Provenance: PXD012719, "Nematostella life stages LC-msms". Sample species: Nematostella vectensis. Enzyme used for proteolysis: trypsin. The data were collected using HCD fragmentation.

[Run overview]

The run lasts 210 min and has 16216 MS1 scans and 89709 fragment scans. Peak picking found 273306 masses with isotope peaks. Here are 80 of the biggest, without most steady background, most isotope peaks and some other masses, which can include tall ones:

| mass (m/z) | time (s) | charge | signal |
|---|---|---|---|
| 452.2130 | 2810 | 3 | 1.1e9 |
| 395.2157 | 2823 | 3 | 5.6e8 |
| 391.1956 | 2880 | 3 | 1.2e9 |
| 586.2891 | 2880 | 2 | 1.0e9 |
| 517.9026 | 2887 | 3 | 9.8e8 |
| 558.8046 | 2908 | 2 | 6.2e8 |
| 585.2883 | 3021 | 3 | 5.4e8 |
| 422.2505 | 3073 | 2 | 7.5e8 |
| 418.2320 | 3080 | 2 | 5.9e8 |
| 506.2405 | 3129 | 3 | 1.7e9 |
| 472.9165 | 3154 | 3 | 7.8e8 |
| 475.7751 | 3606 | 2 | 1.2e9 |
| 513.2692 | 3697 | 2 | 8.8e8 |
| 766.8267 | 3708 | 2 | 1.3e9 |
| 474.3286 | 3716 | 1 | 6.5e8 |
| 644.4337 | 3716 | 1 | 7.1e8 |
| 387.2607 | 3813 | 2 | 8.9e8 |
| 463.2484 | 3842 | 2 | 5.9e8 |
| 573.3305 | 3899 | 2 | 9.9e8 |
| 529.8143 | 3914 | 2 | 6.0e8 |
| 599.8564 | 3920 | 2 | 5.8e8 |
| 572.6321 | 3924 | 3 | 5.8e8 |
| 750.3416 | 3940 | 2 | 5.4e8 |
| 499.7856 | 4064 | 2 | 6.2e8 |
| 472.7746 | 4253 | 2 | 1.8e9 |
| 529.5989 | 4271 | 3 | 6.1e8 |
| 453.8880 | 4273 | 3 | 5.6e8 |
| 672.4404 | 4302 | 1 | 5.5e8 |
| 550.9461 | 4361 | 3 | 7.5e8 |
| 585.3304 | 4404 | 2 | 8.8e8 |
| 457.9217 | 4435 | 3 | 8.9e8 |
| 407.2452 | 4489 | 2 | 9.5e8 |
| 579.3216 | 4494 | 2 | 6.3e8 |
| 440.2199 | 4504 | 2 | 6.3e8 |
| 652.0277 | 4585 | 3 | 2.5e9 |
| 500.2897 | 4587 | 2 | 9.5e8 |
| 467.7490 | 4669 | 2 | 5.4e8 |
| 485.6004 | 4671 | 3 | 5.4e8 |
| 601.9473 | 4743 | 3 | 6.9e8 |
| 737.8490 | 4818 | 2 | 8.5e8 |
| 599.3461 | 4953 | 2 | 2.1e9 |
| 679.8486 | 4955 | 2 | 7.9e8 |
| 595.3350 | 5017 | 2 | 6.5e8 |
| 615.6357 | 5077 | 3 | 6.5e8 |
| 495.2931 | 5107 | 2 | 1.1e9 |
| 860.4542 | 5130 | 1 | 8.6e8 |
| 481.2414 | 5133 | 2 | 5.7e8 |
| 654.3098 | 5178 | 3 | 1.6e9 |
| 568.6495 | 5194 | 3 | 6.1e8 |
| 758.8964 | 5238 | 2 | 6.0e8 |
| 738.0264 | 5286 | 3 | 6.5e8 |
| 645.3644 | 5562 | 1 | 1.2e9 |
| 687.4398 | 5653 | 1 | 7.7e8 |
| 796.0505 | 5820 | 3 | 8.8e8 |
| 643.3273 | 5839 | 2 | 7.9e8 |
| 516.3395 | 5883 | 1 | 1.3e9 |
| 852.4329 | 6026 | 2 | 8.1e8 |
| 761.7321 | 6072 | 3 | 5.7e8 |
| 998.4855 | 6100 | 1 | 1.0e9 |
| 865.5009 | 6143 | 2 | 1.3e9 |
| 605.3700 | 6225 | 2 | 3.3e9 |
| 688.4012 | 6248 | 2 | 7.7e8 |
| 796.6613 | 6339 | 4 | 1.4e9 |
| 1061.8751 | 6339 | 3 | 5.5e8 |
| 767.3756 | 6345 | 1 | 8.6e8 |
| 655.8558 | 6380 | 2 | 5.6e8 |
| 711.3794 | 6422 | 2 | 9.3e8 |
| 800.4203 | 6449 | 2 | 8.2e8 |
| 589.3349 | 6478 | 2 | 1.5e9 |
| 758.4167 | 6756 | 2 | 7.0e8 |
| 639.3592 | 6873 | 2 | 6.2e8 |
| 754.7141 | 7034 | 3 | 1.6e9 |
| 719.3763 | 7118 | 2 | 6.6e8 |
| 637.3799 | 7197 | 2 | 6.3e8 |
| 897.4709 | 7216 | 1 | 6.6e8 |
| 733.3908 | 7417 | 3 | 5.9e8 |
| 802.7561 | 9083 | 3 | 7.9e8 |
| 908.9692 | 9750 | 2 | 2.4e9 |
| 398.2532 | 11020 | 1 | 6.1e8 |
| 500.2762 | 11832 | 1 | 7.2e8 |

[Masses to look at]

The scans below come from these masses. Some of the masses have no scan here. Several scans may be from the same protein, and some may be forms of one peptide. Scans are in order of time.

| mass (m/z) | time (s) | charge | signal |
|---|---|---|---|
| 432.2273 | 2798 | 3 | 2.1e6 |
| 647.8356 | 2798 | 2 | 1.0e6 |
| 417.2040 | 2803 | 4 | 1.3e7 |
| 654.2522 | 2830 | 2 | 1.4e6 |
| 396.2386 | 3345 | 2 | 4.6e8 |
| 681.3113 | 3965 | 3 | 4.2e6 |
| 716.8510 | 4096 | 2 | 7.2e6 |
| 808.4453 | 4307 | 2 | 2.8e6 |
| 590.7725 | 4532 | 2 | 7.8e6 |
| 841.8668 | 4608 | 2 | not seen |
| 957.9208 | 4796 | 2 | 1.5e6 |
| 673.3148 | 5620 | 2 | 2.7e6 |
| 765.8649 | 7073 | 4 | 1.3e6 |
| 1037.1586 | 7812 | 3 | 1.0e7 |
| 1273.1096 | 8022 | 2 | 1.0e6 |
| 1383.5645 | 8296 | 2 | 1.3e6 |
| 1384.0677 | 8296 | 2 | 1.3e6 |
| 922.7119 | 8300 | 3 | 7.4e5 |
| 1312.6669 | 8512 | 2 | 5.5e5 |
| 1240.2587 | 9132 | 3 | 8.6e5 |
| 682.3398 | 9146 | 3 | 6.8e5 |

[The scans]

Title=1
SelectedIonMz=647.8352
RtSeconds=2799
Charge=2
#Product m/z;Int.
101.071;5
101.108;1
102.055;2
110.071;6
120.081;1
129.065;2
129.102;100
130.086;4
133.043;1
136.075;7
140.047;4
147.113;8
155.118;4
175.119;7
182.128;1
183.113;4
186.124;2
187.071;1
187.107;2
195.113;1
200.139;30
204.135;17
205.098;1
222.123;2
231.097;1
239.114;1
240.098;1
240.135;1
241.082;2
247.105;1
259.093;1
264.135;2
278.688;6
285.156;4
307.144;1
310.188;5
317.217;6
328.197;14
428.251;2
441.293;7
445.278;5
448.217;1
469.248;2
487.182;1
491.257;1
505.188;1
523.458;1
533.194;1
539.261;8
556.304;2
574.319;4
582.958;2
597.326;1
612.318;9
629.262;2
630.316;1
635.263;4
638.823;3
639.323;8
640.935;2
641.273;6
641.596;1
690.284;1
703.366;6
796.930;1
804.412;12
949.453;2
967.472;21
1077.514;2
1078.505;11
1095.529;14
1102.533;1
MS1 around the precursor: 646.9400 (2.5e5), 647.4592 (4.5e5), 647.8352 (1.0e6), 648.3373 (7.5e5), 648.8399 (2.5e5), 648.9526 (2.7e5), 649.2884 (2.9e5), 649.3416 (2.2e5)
Matched peaks:
  147.113 y1 +K
  204.135 y2 +G
  317.217 y3 +L
  445.278 y4 +Q
  574.319 y5 +E
  703.366 y6 +E
  804.412 y7 +T
  967.472 y8 +Y
  1095.529 y9 +Q
  612.318 y10^2 +K
  200.139 b2 +AK
  328.197 b3 +Q
  491.257 b4 +Y
  129.102 y1-H2O
  130.086 y1-NH3
  186.124 y2-H2O
  187.107 y2-NH3
  428.251 y4-NH3
  556.304 y5-H2O
  949.453 y8-H2O
  1077.514 y9-H2O
  1078.505 y9-NH3
  539.261 y9-H2O^2
  182.128 b2-H2O
  183.113 b2-NH3
  310.188 b3-H2O
  638.823 precursor-H2O^2
  639.323 precursor-NH3^2
  231.097 TE internal
  241.082 EE-H2O internal
  259.093 EE internal
  101.071 immonium Q
  101.108 immonium K
  102.055 immonium E
  136.075 immonium Y
Ranking:
1. AKQYTEEQLGK: very strong
Source protein: Endophilin-B1 (NEMVEDRAFT_v1g169360, A7SDK8)

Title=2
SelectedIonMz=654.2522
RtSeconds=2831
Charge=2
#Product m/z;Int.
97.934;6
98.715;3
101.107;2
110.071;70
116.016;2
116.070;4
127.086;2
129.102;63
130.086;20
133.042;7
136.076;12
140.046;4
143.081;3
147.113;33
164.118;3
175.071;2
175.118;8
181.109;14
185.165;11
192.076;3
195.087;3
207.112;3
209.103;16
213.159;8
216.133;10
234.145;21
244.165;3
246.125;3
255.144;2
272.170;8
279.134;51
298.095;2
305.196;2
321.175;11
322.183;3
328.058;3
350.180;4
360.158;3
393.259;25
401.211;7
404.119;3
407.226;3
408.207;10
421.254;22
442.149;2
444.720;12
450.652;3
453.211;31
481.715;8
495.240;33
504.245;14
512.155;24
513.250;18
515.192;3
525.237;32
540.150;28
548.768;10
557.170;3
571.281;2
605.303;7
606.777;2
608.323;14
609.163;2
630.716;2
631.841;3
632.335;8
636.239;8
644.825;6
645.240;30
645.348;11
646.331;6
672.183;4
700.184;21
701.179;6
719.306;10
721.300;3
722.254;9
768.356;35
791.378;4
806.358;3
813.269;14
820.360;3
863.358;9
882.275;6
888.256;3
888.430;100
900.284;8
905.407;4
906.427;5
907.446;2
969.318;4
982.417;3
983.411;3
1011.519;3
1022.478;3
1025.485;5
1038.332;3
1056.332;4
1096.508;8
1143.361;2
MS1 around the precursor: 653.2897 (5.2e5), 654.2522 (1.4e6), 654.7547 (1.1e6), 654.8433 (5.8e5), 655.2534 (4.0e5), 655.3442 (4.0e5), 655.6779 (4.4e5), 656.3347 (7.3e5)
Matched peaks:
  147.113 y1 +K
  234.145 y2 +S
  321.175 y3 +S
  408.207 y4 +S
  495.240 y5 +S
  608.323 y6 +I
  768.356 y7 +C[+57.0215]
  905.407 y8 +H
  453.211 y8^2
  481.715 y9^2 +G
  525.237 y10^2 +S
  540.150 b5
  700.184 b6 +C[+57.0215]
  813.269 b7 +I
  900.284 b8 +S
  450.652 b8^2
  129.102 y1-H2O
  130.086 y1-NH3
  216.133 y2-H2O
  328.058 b3-H2O
  882.275 b8-H2O
  969.318 b9-H2O
  116.016 a1
  512.155 a5
  672.183 a6
  645.240 precursor-H2O^2
  175.071 SS internal
  195.087 GH internal
  298.095 HC[+57.0215] internal
  442.149 SGHC[+57.0215] internal
  101.107 immonium K
  110.071 immonium H
  133.042 immonium C(cam)
Ranking:
1. C[+39.9949]DSGHC[+57.0215]ISSSSK: moderate
Source protein: MAM and LDL-receptor class A domain-containing protein (NEMVEDRAFT_v1g239043, A7RL31), if the peptide is right

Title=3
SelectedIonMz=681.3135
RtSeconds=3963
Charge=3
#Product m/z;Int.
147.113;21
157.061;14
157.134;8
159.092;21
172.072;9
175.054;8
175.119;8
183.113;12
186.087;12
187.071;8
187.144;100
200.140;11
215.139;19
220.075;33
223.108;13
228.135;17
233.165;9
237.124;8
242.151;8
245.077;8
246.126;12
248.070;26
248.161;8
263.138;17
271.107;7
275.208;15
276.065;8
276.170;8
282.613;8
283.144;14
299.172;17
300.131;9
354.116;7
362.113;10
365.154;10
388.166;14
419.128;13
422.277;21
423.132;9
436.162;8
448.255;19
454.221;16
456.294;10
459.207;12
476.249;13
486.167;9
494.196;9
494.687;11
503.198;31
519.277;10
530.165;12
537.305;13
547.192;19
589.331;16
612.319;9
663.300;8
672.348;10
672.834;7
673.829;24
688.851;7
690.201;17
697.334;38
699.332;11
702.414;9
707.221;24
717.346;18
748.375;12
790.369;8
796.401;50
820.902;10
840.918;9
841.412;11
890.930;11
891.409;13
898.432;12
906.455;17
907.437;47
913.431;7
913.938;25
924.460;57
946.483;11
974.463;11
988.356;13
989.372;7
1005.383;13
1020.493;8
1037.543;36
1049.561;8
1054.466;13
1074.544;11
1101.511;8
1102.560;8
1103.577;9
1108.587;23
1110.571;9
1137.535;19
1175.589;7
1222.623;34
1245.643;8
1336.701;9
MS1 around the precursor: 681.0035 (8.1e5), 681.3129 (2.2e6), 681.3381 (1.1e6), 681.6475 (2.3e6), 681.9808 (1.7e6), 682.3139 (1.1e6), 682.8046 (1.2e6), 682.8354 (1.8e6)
Matched peaks:
  147.113 y1 +K
  275.208 y2 +K
  422.277 y3 +F
  537.305 y4 +D
  697.334 y5 +C[+57.0215]
  796.401 y6 +V
  924.460 y7 +Q
  1037.543 y8 +I
  519.277 y8^2
  1108.587 y9 +A
  1222.623 y10 +N
  748.375 y12^2 +C[+57.0215]I
  840.918 y14^2 +GQ
  248.070 b2 +C[+57.0215]S
  362.113 b3 +N
  419.128 b4 +G
  547.192 b5 +Q
  707.221 b6 +C[+57.0215]
  1005.383 b9 +INA
  906.455 y7-H2O
  907.437 y7-NH3
  454.221 y7-NH3^2
  530.165 b5-NH3
  690.201 b6-NH3
  988.356 b9-NH3
  220.075 a2
  299.172 INA internal
  300.131 NGQ internal
  388.166 C[+57.0215]IN internal
  423.132 C[+57.0215]DF internal
  841.412 y14^2+i
Ranking:
1. C[+57.0215]SNGQC[+57.0215]INAIQVC[+57.0215]DFKK: very strong
Source protein: MAM and LDL-receptor class A domain-containing protein (NEMVEDRAFT_v1g239043, A7RL31)

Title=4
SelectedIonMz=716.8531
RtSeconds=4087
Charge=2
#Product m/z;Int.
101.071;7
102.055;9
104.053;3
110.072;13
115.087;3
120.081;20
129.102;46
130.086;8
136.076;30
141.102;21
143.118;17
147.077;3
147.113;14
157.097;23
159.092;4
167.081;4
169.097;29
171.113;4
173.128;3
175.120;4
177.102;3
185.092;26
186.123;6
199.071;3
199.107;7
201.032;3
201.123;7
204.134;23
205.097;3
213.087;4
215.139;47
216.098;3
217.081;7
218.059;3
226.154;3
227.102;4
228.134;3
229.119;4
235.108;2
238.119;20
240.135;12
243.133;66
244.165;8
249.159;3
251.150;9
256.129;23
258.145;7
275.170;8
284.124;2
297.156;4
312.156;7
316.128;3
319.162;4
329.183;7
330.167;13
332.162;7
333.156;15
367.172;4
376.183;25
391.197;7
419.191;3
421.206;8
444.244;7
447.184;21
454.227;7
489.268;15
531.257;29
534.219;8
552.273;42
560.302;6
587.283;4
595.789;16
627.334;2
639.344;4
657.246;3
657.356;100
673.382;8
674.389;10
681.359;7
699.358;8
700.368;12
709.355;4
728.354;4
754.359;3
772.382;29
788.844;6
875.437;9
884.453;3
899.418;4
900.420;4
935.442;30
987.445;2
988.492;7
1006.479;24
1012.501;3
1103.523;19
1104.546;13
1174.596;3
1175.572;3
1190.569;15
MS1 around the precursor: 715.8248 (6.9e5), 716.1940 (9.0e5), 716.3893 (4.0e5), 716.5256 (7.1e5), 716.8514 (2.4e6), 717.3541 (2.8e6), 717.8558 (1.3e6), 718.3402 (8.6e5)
Matched peaks:
  147.113 y1 +K
  204.134 y2 +G
  319.162 y3 +D
  376.183 y4 +G
  489.268 y5 +L
  560.302 y6 +A
  657.356 y7 +P
  329.183 y7^2
  772.382 y8 +D
  935.442 y9 +Y
  1006.479 y10 +A
  1103.523 y11 +P
  552.273 y11^2
  1190.569 y12 +S
  595.789 y12^2
  243.133 b2 +LE
  330.167 b3 +S
  129.102 y1-H2O
  130.086 y1-NH3
  186.123 y2-H2O
  639.344 y7-H2O
  587.283 y12-NH3^2
  312.156 b3-H2O
  215.139 a2
  141.102 PA-CO internal
  143.118 LG-CO internal
  157.097 SP-CO internal
  167.081 SP-H2O internal
  169.097 PA internal
  171.113 LG internal
  185.092 SP internal
  199.071 ES-H2O internal
  213.087 DP internal
  217.081 ES internal
  235.108 AY internal
  238.119 SPA-H2O internal
  256.129 SPA internal
  284.124 DPA internal
  332.162 PAY internal
  419.191 SPAY internal
  454.227 PALGD internal
  102.055 immonium E
  136.076 immonium Y
Ranking:
1. LESPAYDPALGDGK: very strong
Source protein: MAM and LDL-receptor class A domain-containing protein (NEMVEDRAFT_v1g239043, A7RL31)

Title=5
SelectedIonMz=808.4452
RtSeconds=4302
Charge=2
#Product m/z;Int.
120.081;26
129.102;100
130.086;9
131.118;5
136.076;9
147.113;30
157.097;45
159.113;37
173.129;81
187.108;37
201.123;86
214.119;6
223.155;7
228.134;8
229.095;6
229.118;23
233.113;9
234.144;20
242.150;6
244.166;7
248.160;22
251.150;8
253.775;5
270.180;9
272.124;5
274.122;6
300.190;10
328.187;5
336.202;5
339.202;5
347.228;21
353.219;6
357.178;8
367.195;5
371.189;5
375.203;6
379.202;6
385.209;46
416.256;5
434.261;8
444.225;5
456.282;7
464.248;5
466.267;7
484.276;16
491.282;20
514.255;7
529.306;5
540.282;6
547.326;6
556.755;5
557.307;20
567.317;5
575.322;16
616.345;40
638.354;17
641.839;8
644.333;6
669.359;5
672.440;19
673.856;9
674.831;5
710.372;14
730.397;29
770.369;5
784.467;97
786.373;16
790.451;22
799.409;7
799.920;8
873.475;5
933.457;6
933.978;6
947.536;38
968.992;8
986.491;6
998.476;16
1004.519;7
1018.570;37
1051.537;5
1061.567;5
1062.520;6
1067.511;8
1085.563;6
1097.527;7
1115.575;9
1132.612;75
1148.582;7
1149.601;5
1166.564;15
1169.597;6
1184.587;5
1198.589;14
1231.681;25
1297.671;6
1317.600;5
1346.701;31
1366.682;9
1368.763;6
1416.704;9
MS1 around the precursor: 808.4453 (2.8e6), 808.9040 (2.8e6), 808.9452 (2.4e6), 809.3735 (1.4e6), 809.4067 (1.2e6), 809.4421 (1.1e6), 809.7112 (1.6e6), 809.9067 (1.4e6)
Matched peaks:
  147.113 y1 +K
  248.160 y2 +T
  347.228 y3 +V
  434.261 y4 +S
  784.467 y7 +PRP
  947.536 y8 +Y
  1018.570 y9 +A
  1132.612 y10 +N
  1231.681 y11 +V
  616.345 y11^2
  1346.701 y12 +D
  673.856 y12^2
  730.397 y13^2 +L
  157.097 b2 +GV
  270.180 b3 +L
  385.209 b4 +D
  484.276 b5 +V
  669.359 b7 +NA
  1085.563 b10 +YPR
  130.086 y1-NH3
  416.256 y4-H2O
  1115.575 y10-NH3
  367.195 b4-H2O
  466.267 b5-H2O
  129.102 a2
  456.282 a5
  799.920 precursor-NH3^2
  159.113 SV-CO internal
  173.129 VT-CO internal
  187.108 SV internal
  201.123 VT internal
  214.119 VN internal
  229.118 LD internal
  328.187 VLD internal
  136.076 immonium Y
Ranking:
1. GVLDVNAYPRPSVTK: very strong
Source protein: Endophilin-B1 (NEMVEDRAFT_v1g169360, A7SDK8)

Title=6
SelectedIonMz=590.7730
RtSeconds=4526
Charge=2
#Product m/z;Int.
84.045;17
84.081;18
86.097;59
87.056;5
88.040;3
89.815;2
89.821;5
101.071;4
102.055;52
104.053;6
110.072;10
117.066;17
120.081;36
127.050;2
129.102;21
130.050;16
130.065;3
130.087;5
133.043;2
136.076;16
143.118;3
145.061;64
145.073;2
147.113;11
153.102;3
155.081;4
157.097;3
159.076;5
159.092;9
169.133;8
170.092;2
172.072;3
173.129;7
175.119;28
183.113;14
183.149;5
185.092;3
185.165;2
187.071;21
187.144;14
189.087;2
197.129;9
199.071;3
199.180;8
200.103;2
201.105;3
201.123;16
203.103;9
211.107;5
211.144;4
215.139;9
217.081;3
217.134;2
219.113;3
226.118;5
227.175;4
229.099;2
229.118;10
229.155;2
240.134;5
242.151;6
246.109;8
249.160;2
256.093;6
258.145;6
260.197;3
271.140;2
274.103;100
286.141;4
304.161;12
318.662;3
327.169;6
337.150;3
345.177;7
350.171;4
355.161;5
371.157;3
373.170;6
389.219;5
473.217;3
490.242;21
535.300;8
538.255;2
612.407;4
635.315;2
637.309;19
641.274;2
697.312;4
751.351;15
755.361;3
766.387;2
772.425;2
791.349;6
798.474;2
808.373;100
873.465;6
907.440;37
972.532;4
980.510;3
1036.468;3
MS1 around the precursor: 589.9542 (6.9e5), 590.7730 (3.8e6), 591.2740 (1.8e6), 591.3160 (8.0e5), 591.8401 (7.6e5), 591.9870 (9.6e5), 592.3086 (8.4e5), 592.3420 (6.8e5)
Matched peaks:
  175.119 y1 +R
  304.161 y2 +E
  490.242 y3 +W
  637.309 y4 +F
  751.351 y5 +N
  808.373 y6 +G
  907.440 y7 +V
  145.061 b2 +SG
  274.103 b3 +E
  373.170 b4 +V
  473.217 y3-NH3
  791.349 y6-NH3
  538.255 y9-H2O^2
  127.050 b2-H2O
  256.093 b3-H2O
  355.161 b4-H2O
  117.066 a2
  246.109 a3
  345.177 a4
  129.102 VG-CO internal
  157.097 VG internal
  159.076 GE-CO internal
  172.072 GN internal
  187.071 GE internal
  201.123 EV-CO internal
  211.107 EV-H2O internal
  229.118 EV internal
  271.140 VGN internal
  286.141 GEV internal
  84.045 immonium E-H2O
  87.056 immonium N
  102.055 immonium E
  120.081 immonium F
  159.092 immonium W
Ranking:
1. SGEVGNFWER: very strong
Source protein: MAM and LDL-receptor class A domain-containing protein (NEMVEDRAFT_v1g239043, A7RL31)

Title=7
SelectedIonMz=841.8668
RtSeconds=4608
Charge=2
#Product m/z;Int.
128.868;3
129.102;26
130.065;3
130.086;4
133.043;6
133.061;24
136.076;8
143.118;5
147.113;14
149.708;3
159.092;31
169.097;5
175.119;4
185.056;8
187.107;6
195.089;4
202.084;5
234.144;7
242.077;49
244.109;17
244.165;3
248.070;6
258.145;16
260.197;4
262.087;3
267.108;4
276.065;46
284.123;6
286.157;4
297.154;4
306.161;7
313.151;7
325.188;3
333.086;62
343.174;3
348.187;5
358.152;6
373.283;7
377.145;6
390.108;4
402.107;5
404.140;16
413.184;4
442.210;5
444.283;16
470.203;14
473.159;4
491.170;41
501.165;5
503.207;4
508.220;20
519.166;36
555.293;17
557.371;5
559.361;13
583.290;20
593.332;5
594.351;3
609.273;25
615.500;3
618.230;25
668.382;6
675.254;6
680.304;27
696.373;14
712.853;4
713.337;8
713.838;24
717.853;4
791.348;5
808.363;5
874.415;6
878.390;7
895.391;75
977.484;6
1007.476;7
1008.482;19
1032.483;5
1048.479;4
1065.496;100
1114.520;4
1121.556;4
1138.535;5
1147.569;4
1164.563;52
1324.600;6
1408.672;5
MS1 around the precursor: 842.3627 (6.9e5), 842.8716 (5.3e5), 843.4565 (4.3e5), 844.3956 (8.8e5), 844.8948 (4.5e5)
Matched peaks:
  147.113 y1 +K
  234.144 y2 +S
  348.187 y3 +N
  508.220 y4 +C[+57.0215]
  609.273 y5 +T
  680.304 y6 +A
  808.363 y7 +Q
  895.391 y8 +S
  1008.482 y9 +I
  1065.496 y10 +G
  1164.563 y11 +V
  276.065 b2 +DC[+57.0215]
  333.086 b3 +G
  519.166 b4 +W
  618.230 b5 +V
  675.254 b6 +G
  129.102 y1-H2O
  130.086 y1-NH3
  1048.479 y10-NH3
  248.070 a2
  491.170 a4
  202.084 NS internal
  244.109 GW internal
  258.145 GIS internal
  262.087 TC[+57.0215] internal
  286.157 WV internal
  343.174 GWV internal
  404.140 C[+57.0215]GW internal
  503.207 C[+57.0215]GWV internal
  133.043 immonium C(cam)
  159.092 immonium W
Ranking:
1. DC[+57.0215]GWVGISQATC[+57.0215]NSK: very strong
Source protein: MAM and LDL-receptor class A domain-containing protein (NEMVEDRAFT_v1g239043, A7RL31)

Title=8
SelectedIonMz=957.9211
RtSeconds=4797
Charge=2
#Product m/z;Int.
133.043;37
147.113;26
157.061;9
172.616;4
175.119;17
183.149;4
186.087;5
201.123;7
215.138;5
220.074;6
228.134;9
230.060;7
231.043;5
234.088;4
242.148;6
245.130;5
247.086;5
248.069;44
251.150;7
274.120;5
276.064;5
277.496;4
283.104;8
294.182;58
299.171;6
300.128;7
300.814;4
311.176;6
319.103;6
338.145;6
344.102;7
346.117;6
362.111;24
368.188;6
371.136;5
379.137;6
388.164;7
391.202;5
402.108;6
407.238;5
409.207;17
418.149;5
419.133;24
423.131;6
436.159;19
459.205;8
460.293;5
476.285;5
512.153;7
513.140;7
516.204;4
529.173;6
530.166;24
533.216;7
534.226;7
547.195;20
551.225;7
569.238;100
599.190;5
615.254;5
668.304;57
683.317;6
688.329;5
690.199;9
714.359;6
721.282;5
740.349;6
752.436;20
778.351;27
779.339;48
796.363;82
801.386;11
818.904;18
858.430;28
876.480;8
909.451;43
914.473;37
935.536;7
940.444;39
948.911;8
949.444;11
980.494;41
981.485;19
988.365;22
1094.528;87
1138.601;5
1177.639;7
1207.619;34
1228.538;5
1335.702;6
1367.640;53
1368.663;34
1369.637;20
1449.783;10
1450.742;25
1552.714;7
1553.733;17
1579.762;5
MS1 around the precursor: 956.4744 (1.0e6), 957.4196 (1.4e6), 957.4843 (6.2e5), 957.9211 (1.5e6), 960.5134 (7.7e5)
Matched peaks:
  147.113 y1 +K
  294.182 y2 +F
  409.207 y3 +D
  569.238 y4 +C[+57.0215]
  668.304 y5 +V
  796.363 y6 +Q
  909.451 y7 +I
  980.494 y8 +A
  1094.528 y9 +N
  1207.619 y10 +I
  1367.640 y11 +C[+57.0215]
  1552.714 y13 +GQ
  248.069 b2 +C[+57.0215]S
  362.111 b3 +N
  419.133 b4 +G
  547.195 b5 +Q
  391.202 y3-H2O
  551.225 y4-H2O
  778.351 y6-H2O
  779.339 y6-NH3
  230.060 b2-H2O
  344.102 b3-H2O
  402.108 b4-NH3
  529.173 b5-H2O
  530.166 b5-NH3
  690.199 b6-NH3
  988.365 b9-NH3
  133.043 a1
  220.074 a2
  948.911 precursor-NH3^2
  186.087 GQ internal
  228.134 IN internal
  242.148 IQ internal
  274.120 C[+57.0215]I internal
  276.064 C[+57.0215]D internal
  299.171 INA internal
  300.128 NGQ internal
  346.117 GQC[+57.0215] internal
  388.164 C[+57.0215]IN internal
  423.131 C[+57.0215]DF internal
Ranking:
1. C[+57.0215]SNGQC[+57.0215]INAIQVC[+57.0215]DFK isolated at M+1: very strong
Source protein: MAM and LDL-receptor class A domain-containing protein (NEMVEDRAFT_v1g239043, A7RL31)

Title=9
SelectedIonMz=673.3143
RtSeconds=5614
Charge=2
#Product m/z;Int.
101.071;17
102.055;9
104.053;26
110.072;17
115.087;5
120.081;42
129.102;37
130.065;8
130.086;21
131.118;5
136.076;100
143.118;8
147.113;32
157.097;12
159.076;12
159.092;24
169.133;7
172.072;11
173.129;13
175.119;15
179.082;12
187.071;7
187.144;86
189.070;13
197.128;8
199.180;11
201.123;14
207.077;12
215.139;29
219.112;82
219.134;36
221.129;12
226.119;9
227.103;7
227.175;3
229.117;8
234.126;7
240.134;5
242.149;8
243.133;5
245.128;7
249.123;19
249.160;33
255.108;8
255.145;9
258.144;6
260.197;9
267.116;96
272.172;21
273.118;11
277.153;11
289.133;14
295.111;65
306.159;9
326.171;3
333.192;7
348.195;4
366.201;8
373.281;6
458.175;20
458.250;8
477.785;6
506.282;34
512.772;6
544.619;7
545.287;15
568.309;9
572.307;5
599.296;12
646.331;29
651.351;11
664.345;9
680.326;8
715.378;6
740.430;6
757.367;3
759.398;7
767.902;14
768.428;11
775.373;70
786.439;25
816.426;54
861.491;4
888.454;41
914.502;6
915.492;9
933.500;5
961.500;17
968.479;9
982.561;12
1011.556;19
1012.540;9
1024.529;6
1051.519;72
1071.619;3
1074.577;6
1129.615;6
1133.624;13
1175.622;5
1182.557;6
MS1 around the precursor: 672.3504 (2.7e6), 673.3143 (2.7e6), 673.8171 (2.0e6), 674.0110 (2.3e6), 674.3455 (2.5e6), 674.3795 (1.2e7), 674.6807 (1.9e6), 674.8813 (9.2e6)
Matched peaks:
  175.119 y1 +R
  272.172 y2 +P
  458.250 y3 +W
  545.287 y4 +S
  646.331 y5 +T
  775.373 y6 +E
  888.454 y7 +I
  1051.519 y8 +Y
  1182.557 y9 +M
  295.111 b2 +YM
  458.175 b3 +Y
  255.145 y2-NH3
  757.367 y6-H2O
  267.116 a2
  102.055 immonium E
  104.053 immonium M
  136.076 immonium Y
  159.092 immonium W
Ranking:
1. YMYIETSWPR: very strong
Source protein: MAM and LDL-receptor class A domain-containing protein (NEMVEDRAFT_v1g239043, A7RL31)

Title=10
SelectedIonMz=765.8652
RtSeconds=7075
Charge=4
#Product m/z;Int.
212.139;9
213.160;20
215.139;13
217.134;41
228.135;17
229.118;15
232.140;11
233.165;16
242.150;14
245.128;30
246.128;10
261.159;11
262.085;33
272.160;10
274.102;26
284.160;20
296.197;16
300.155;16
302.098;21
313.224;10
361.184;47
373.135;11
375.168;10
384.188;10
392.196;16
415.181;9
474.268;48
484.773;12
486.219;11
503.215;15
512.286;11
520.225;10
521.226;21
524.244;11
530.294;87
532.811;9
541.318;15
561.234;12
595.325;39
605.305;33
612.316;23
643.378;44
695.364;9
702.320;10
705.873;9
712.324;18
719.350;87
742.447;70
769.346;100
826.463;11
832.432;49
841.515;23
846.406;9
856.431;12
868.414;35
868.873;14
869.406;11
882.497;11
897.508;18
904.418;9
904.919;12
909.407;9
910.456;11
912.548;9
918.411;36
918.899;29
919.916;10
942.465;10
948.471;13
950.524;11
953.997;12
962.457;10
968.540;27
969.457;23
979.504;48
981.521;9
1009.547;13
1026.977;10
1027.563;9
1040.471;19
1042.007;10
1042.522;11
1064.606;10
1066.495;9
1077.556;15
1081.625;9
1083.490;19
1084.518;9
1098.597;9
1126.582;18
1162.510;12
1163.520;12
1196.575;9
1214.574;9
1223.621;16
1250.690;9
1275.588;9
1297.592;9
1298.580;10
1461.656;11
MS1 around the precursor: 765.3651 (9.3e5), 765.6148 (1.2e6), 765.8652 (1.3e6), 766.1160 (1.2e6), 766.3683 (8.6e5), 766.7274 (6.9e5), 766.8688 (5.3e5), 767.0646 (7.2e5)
Matched peaks:
  361.184 y3 +GER
  474.268 y4 +L
  605.305 y5 +M
  719.350 y6 +N
  832.432 y7 +L
  979.504 y8 +F
  1126.582 y9 +F
  1223.621 y10 +P
  612.316 y10^2
  262.085 b2 +TC[+57.0215]
  375.168 b3 +L
  561.234 b5 +GE
  868.873 b15^2
  918.411 b16^2 +V
  1040.471 b18^2 +PF
  702.320 y6-NH3
  909.407 b16-H2O^2
  274.102 TDG internal
  300.155 LGE internal
  392.196 PFF internal
  415.181 GEID internal
Ranking:
1. TC[+57.0215]LGEIDKC[+57.0215]KEETDGVPFFLNMLGER isolated at M+2: strong
Source protein: DUF4062 domain-containing protein (NEMVEDRAFT_v1g110663, A7SA50)

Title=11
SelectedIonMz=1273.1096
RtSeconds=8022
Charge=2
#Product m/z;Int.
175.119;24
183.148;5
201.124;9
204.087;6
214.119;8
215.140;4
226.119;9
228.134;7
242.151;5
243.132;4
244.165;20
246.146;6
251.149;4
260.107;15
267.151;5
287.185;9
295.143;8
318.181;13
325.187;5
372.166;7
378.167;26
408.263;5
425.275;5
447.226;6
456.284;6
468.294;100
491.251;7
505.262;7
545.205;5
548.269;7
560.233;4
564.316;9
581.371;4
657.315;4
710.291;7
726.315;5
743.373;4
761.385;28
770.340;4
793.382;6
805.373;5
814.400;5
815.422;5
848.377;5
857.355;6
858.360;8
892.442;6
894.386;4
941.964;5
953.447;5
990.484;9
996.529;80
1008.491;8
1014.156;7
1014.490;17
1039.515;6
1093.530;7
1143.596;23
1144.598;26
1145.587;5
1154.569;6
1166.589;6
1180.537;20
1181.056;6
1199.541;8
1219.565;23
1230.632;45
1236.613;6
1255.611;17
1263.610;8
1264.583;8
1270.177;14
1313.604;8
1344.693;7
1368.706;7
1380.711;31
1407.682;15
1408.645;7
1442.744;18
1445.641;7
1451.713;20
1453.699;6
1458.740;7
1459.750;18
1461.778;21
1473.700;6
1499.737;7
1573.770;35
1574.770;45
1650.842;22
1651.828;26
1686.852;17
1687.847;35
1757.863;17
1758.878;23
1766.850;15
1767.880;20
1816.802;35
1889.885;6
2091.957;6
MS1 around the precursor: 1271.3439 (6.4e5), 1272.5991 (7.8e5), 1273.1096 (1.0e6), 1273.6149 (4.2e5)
Matched peaks:
  175.119 y1 +R
  468.294 y4 +PPV
  581.371 y5 +L
  996.529 y9
  1143.596 y10 +F
  1230.632 y11 +S
  1458.740 y13 +DI
  1573.770 y14 +D
  1686.852 y15 +I
  295.143 b2 +FF
  857.355 b8
  267.151 a2
  858.360 b8+i
  1144.598 y10+i
  1459.750 y13+i
  1574.770 y14+i
  1687.847 y15+i
Ranking:
1. FFSASDMAIDDISFPSC[+57.0215]ALPPVR isolated at M+2: very strong
Source protein: MAM and LDL-receptor class A domain-containing protein (NEMVEDRAFT_v1g239043, A7RL31)

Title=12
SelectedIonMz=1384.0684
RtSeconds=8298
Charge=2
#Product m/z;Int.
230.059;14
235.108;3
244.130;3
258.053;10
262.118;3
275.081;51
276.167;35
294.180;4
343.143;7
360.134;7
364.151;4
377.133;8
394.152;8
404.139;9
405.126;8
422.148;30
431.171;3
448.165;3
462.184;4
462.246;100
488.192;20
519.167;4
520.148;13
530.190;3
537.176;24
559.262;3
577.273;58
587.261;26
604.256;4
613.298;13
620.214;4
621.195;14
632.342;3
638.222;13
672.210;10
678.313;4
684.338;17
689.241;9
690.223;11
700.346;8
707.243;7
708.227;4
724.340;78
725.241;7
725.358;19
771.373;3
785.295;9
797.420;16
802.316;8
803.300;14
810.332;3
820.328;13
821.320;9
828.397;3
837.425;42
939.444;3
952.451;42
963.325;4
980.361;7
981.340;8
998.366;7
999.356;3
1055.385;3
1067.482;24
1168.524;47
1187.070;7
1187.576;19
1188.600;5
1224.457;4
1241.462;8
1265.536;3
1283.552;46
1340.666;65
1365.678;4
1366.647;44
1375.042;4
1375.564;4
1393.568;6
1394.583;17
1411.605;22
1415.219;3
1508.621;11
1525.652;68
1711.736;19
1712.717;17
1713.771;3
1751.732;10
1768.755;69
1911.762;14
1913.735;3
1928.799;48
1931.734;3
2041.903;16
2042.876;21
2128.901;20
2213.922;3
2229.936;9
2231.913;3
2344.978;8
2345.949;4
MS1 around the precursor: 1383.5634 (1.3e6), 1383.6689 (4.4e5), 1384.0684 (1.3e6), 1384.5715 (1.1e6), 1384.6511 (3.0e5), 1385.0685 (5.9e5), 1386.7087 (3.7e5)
Matched peaks:
  276.167 y2 +TR
  462.246 y3 +W
  577.273 y4 +D
  724.340 y5 +F
  837.425 y6 +I
  952.451 y7 +D
  1067.482 y8 +D
  1168.524 y9 +T
  1283.552 y10 +D
  1411.605 y11 +Q
  1525.652 y12 +N
  1711.736 y13 +W
  1768.755 y14 +G
  1928.799 y15 +C[+57.0215]
  2128.901 y17 +SL
  2229.936 y18 +T
  2344.978 y19 +D
  275.081 b2 +C[+57.0215]N
  422.148 b3 +F
  537.176 b4 +D
  638.222 b5 +T
  998.366 b8 +SLC[+57.0215]
  1055.385 b9 +G
  1241.462 b10 +W
  559.262 y4-H2O
  1265.536 y10-H2O
  1394.583 y11-NH3
  1508.621 y12-NH3
  1751.732 y14-NH3
  1911.762 y15-NH3
  258.053 b2-NH3
  404.139 b3-H2O
  405.126 b3-NH3
  519.167 b4-H2O
  520.148 b4-NH3
  620.214 b5-H2O
  621.195 b5-NH3
  707.243 b6-H2O
  708.227 b6-NH3
  820.328 b7-H2O
  821.320 b7-NH3
  980.361 b8-H2O
  981.340 b8-NH3
  1224.457 b10-NH3
  394.152 a3
  1375.042 precursor-NH3^2
  262.118 NF internal
  364.151 FDT internal
Ranking:
1. C[+57.0215]NFDTSLC[+57.0215]GWNQDTDDIFDWTR isolated at M+1: very strong
Source protein: MAM and LDL-receptor class A domain-containing protein (NEMVEDRAFT_v1g239043, A7RL31)

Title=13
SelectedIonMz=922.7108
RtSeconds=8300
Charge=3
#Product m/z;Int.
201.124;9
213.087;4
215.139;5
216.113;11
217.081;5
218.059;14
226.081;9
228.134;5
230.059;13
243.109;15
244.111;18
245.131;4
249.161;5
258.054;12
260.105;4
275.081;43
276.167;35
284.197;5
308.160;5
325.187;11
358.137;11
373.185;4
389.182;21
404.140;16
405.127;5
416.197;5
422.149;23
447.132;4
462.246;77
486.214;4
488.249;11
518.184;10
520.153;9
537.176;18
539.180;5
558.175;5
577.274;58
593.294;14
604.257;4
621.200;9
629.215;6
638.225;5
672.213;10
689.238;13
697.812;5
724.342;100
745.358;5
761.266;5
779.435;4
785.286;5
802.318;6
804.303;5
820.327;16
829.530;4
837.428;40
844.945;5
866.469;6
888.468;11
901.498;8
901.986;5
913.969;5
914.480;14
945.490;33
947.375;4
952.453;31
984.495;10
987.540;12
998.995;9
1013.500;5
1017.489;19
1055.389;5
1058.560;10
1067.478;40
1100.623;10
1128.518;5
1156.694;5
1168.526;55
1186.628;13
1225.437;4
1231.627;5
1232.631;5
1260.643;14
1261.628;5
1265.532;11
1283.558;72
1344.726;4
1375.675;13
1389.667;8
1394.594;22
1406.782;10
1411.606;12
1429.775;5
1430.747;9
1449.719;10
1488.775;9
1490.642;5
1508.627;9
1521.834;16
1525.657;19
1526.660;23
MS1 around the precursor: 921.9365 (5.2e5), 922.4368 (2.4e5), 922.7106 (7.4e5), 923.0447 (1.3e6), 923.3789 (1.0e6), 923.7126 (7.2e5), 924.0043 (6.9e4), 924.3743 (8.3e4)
Matched peaks:
  276.167 y2 +TR
  462.246 y3 +W
  577.274 y4 +D
  724.342 y5 +F
  837.428 y6 +I
  952.453 y7 +D
  1067.478 y8 +D
  1168.526 y9 +T
  1283.558 y10 +D
  1411.606 y11 +Q
  1525.657 y12 +N
  275.081 b2 +C[+57.0215]N
  422.149 b3 +F
  537.176 b4 +D
  638.225 b5 +T
  1055.389 b9
  1394.594 y11-NH3
  1508.627 y12-NH3
  258.054 b2-NH3
  404.140 b3-H2O
  405.127 b3-NH3
  520.153 b4-NH3
  621.200 b5-NH3
  820.327 b7-H2O
  201.124 SL internal
  217.081 DT internal
  218.059 C[+57.0215]G internal
  243.109 NQ internal
  358.137 NQD internal
  518.184 C[+57.0215]GWN internal
  1526.660 y12+i
Ranking:
1. C[+57.0215]NFDTSLC[+57.0215]GWNQDTDDIFDWTR: very strong
Source protein: MAM and LDL-receptor class A domain-containing protein (NEMVEDRAFT_v1g239043, A7RL31)

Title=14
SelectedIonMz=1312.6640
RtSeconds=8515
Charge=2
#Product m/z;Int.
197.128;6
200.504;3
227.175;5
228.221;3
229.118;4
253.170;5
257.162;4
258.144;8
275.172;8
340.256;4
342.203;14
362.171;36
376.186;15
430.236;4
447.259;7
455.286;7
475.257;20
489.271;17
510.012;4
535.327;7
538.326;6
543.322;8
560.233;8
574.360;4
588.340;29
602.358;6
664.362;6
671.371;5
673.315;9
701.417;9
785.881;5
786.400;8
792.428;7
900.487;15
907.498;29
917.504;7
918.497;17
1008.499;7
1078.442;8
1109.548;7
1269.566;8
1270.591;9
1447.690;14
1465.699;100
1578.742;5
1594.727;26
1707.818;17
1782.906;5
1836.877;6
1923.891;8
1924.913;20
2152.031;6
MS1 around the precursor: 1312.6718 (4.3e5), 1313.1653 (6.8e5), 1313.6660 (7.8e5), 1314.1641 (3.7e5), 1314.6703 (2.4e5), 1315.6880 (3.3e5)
Matched peaks:
  275.172 y2 +QK
  535.327 y4 +FI
  664.362 y5 +E
  792.428 y6 +Q
  1008.499 y8 +SE
  1109.548 y9 +T
  1269.566 y10 +C[+57.0215]
  1465.699 y12 +PV
  1594.727 y13 +E
  1707.818 y14 +L
  1836.877 y15 +E
  1923.891 y16 +S
  362.171 b3 +VFD
  475.257 b4 +I
  588.340 b5 +L
  701.417 b6 +L
  917.504 b8 +SE
  257.162 y2-H2O
  258.144 y2-NH3
  1447.690 y12-H2O
  447.259 a4
  197.128 PV internal
  227.175 IL internal
  229.118 DI internal
  342.203 DIL internal
  376.186 FDI internal
  455.286 DILL internal
  489.271 FDIL internal
Ranking:
1. VFDILLSELEPVC[+57.0215]TSEQEFIQK: very strong
Source protein: Exocyst complex component Sec3 PIP2-binding N-terminal domain-containing protein (NEMVEDRAFT_v1g228848, A7RVQ5)

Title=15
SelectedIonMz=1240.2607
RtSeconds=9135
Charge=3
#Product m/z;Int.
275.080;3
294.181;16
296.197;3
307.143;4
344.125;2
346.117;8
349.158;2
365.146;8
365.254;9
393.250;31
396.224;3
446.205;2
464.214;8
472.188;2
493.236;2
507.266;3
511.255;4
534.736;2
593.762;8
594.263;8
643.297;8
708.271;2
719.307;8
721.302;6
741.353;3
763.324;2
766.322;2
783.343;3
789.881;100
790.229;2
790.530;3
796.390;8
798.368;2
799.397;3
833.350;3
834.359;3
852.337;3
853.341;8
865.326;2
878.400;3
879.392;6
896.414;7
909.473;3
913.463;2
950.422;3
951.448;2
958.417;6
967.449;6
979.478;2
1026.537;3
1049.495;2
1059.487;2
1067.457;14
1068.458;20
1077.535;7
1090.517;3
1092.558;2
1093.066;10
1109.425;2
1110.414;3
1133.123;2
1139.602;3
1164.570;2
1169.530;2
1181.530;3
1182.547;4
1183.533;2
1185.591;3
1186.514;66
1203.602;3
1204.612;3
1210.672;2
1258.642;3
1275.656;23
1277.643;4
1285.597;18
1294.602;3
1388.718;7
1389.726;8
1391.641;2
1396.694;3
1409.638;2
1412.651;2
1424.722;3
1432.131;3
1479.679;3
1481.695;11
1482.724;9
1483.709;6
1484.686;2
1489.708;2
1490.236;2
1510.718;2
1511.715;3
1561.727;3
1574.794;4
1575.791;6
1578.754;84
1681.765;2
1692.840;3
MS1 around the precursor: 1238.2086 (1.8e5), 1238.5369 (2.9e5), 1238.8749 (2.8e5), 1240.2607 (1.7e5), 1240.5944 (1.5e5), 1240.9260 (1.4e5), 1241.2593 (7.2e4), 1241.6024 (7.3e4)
Matched peaks:
  507.266 y4
  958.417 y7 +C[+57.0215]QY
  1186.514 y9 +PM
  593.762 y9^2
  1285.597 y10 +V
  643.297 y10^2
  1481.695 y12 +PV
  741.353 y12^2
  1578.754 y13 +P
  789.881 y13^2
  365.146 b3 +SYN
  464.214 b4 +V
  783.343 b7 +FGD
  896.414 b8 +I
  967.449 b9 +A
  1181.530 b11 +VD
  1409.638 b13 +DI
  1561.727 y13-NH3
  446.205 b4-H2O
  594.263 b5-NH3
  878.400 b8-H2O
  879.392 b8-NH3
  950.422 b9-NH3
  1049.495 b10-NH3
  1391.641 b13-H2O
  1479.679 b14-NH3
  275.080 NC[+57.0215] internal
  294.181 PPV internal
  296.197 PVV internal
  346.117 ANC[+57.0215] internal
  393.250 PPVV internal
Ranking:
1. SYNVFGDIAVDDISLANC[+57.0215]ALPPVVPMC[+57.0215]QYGQFR isolated at M+2: strong
Source protein: MAM and LDL-receptor class A domain-containing protein (NEMVEDRAFT_v1g239043, A7RL31)

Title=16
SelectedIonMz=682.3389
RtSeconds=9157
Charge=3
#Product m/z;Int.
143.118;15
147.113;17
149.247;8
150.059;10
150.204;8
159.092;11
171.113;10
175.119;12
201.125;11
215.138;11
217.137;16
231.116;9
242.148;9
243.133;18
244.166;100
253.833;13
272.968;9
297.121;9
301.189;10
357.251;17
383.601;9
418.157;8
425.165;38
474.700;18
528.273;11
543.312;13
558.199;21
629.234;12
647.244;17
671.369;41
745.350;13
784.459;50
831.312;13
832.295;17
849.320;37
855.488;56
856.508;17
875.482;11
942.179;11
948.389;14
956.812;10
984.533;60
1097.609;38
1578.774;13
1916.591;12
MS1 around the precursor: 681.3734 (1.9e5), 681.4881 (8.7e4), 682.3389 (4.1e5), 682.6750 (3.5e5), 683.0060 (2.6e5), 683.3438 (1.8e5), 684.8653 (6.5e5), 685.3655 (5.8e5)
Matched peaks:
  147.113 y1 +K
  244.166 y2 +P
  357.251 y3 +L
  543.312 y5 +AD
  671.369 y6 +Q
  784.459 y7 +L
  855.488 y8 +A
  984.533 y9 +E
  1097.609 y10 +L
  647.244 b6
  849.320 b8 +MA
  948.389 b9 +V
  558.199 b5-H2O
  629.234 b6-H2O
  831.312 b8-H2O
  832.295 b8-NH3
  143.118 AV-CO internal
  171.113 AV internal
  215.138 LE-CO internal
  242.148 LQ internal
  243.133 LE internal
Ranking:
1. EC[+57.0215]TNAAMAVLEALQADLPK: very strong
Source protein: Exocyst complex component Sec3 PIP2-binding N-terminal domain-containing protein (NEMVEDRAFT_v1g228848, A7RVQ5)

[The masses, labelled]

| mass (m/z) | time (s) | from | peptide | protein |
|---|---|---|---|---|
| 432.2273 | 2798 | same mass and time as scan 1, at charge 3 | AKQYTEEQLGK | Endophilin-B1 (A7SDK8) |
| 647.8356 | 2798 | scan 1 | AKQYTEEQLGK | Endophilin-B1 (A7SDK8) |
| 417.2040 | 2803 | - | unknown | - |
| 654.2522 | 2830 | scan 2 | C[+39.9949]DSGHC[+57.0215]ISSSSK (uncertain) | MAM and LDL-receptor class A domain-containing protein (A7RL31), if the peptide is right |
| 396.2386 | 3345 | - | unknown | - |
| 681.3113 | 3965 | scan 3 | C[+57.0215]SNGQC[+57.0215]INAIQVC[+57.0215]DFKK | MAM and LDL-receptor class A domain-containing protein (A7RL31) |
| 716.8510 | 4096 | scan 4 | LESPAYDPALGDGK | MAM and LDL-receptor class A domain-containing protein (A7RL31) |
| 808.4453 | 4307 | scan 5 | GVLDVNAYPRPSVTK | Endophilin-B1 (A7SDK8) |
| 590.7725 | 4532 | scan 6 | SGEVGNFWER | MAM and LDL-receptor class A domain-containing protein (A7RL31) |
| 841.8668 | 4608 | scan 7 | DC[+57.0215]GWVGISQATC[+57.0215]NSK | MAM and LDL-receptor class A domain-containing protein (A7RL31) |
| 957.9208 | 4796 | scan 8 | C[+57.0215]SNGQC[+57.0215]INAIQVC[+57.0215]DFK isolated at M+1 | MAM and LDL-receptor class A domain-containing protein (A7RL31) |
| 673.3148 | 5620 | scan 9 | YMYIETSWPR | MAM and LDL-receptor class A domain-containing protein (A7RL31) |
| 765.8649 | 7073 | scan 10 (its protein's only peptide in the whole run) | TC[+57.0215]LGEIDKC[+57.0215]KEETDGVPFFLNMLGER isolated at M+2 | DUF4062 domain-containing protein (A7SA50) (rests on one peptide) |
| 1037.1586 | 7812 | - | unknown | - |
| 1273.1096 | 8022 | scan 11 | FFSASDMAIDDISFPSC[+57.0215]ALPPVR isolated at M+2 | MAM and LDL-receptor class A domain-containing protein (A7RL31) |
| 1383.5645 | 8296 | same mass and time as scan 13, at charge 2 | C[+57.0215]NFDTSLC[+57.0215]GWNQDTDDIFDWTR | MAM and LDL-receptor class A domain-containing protein (A7RL31) |
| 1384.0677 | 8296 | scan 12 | C[+57.0215]NFDTSLC[+57.0215]GWNQDTDDIFDWTR isolated at M+1 | MAM and LDL-receptor class A domain-containing protein (A7RL31) |
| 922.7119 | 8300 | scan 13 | C[+57.0215]NFDTSLC[+57.0215]GWNQDTDDIFDWTR | MAM and LDL-receptor class A domain-containing protein (A7RL31) |
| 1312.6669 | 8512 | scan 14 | VFDILLSELEPVC[+57.0215]TSEQEFIQK | Exocyst complex component Sec3 PIP2-binding N-terminal domain-containing protein (A7RVQ5) |
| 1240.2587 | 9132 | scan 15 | SYNVFGDIAVDDISLANC[+57.0215]ALPPVVPMC[+57.0215]QYGQFR isolated at M+2 | MAM and LDL-receptor class A domain-containing protein (A7RL31) |
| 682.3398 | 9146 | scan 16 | EC[+57.0215]TNAAMAVLEALQADLPK | Exocyst complex component Sec3 PIP2-binding N-terminal domain-containing protein (A7RVQ5) |

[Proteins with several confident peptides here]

- Scans 1 and 5: 2 peptides of Endophilin-B1 (NEMVEDRAFT_v1g169360, A7SDK8). These scans cover residues 22-32 and 276-290 of its 347 residues.
- Scans 3, 4, 6, 7, 8, 9, 11, 12, 13 and 15: 9 peptides of MAM and LDL-receptor class A domain-containing protein (NEMVEDRAFT_v1g239043, A7RL31). These scans cover residues 85-99, 353-362, 370-383, 820-852, 1000-1009, 1245-1267, 1312-1333 and 1499-1515 of its 5014 residues. Scan 2 may belong here too.
- Scans 14 and 16: 2 peptides of Exocyst complex component Sec3 PIP2-binding N-terminal domain-containing protein (NEMVEDRAFT_v1g228848, A7RVQ5). These scans cover residues 285-303 and 500-521 of its 869 residues.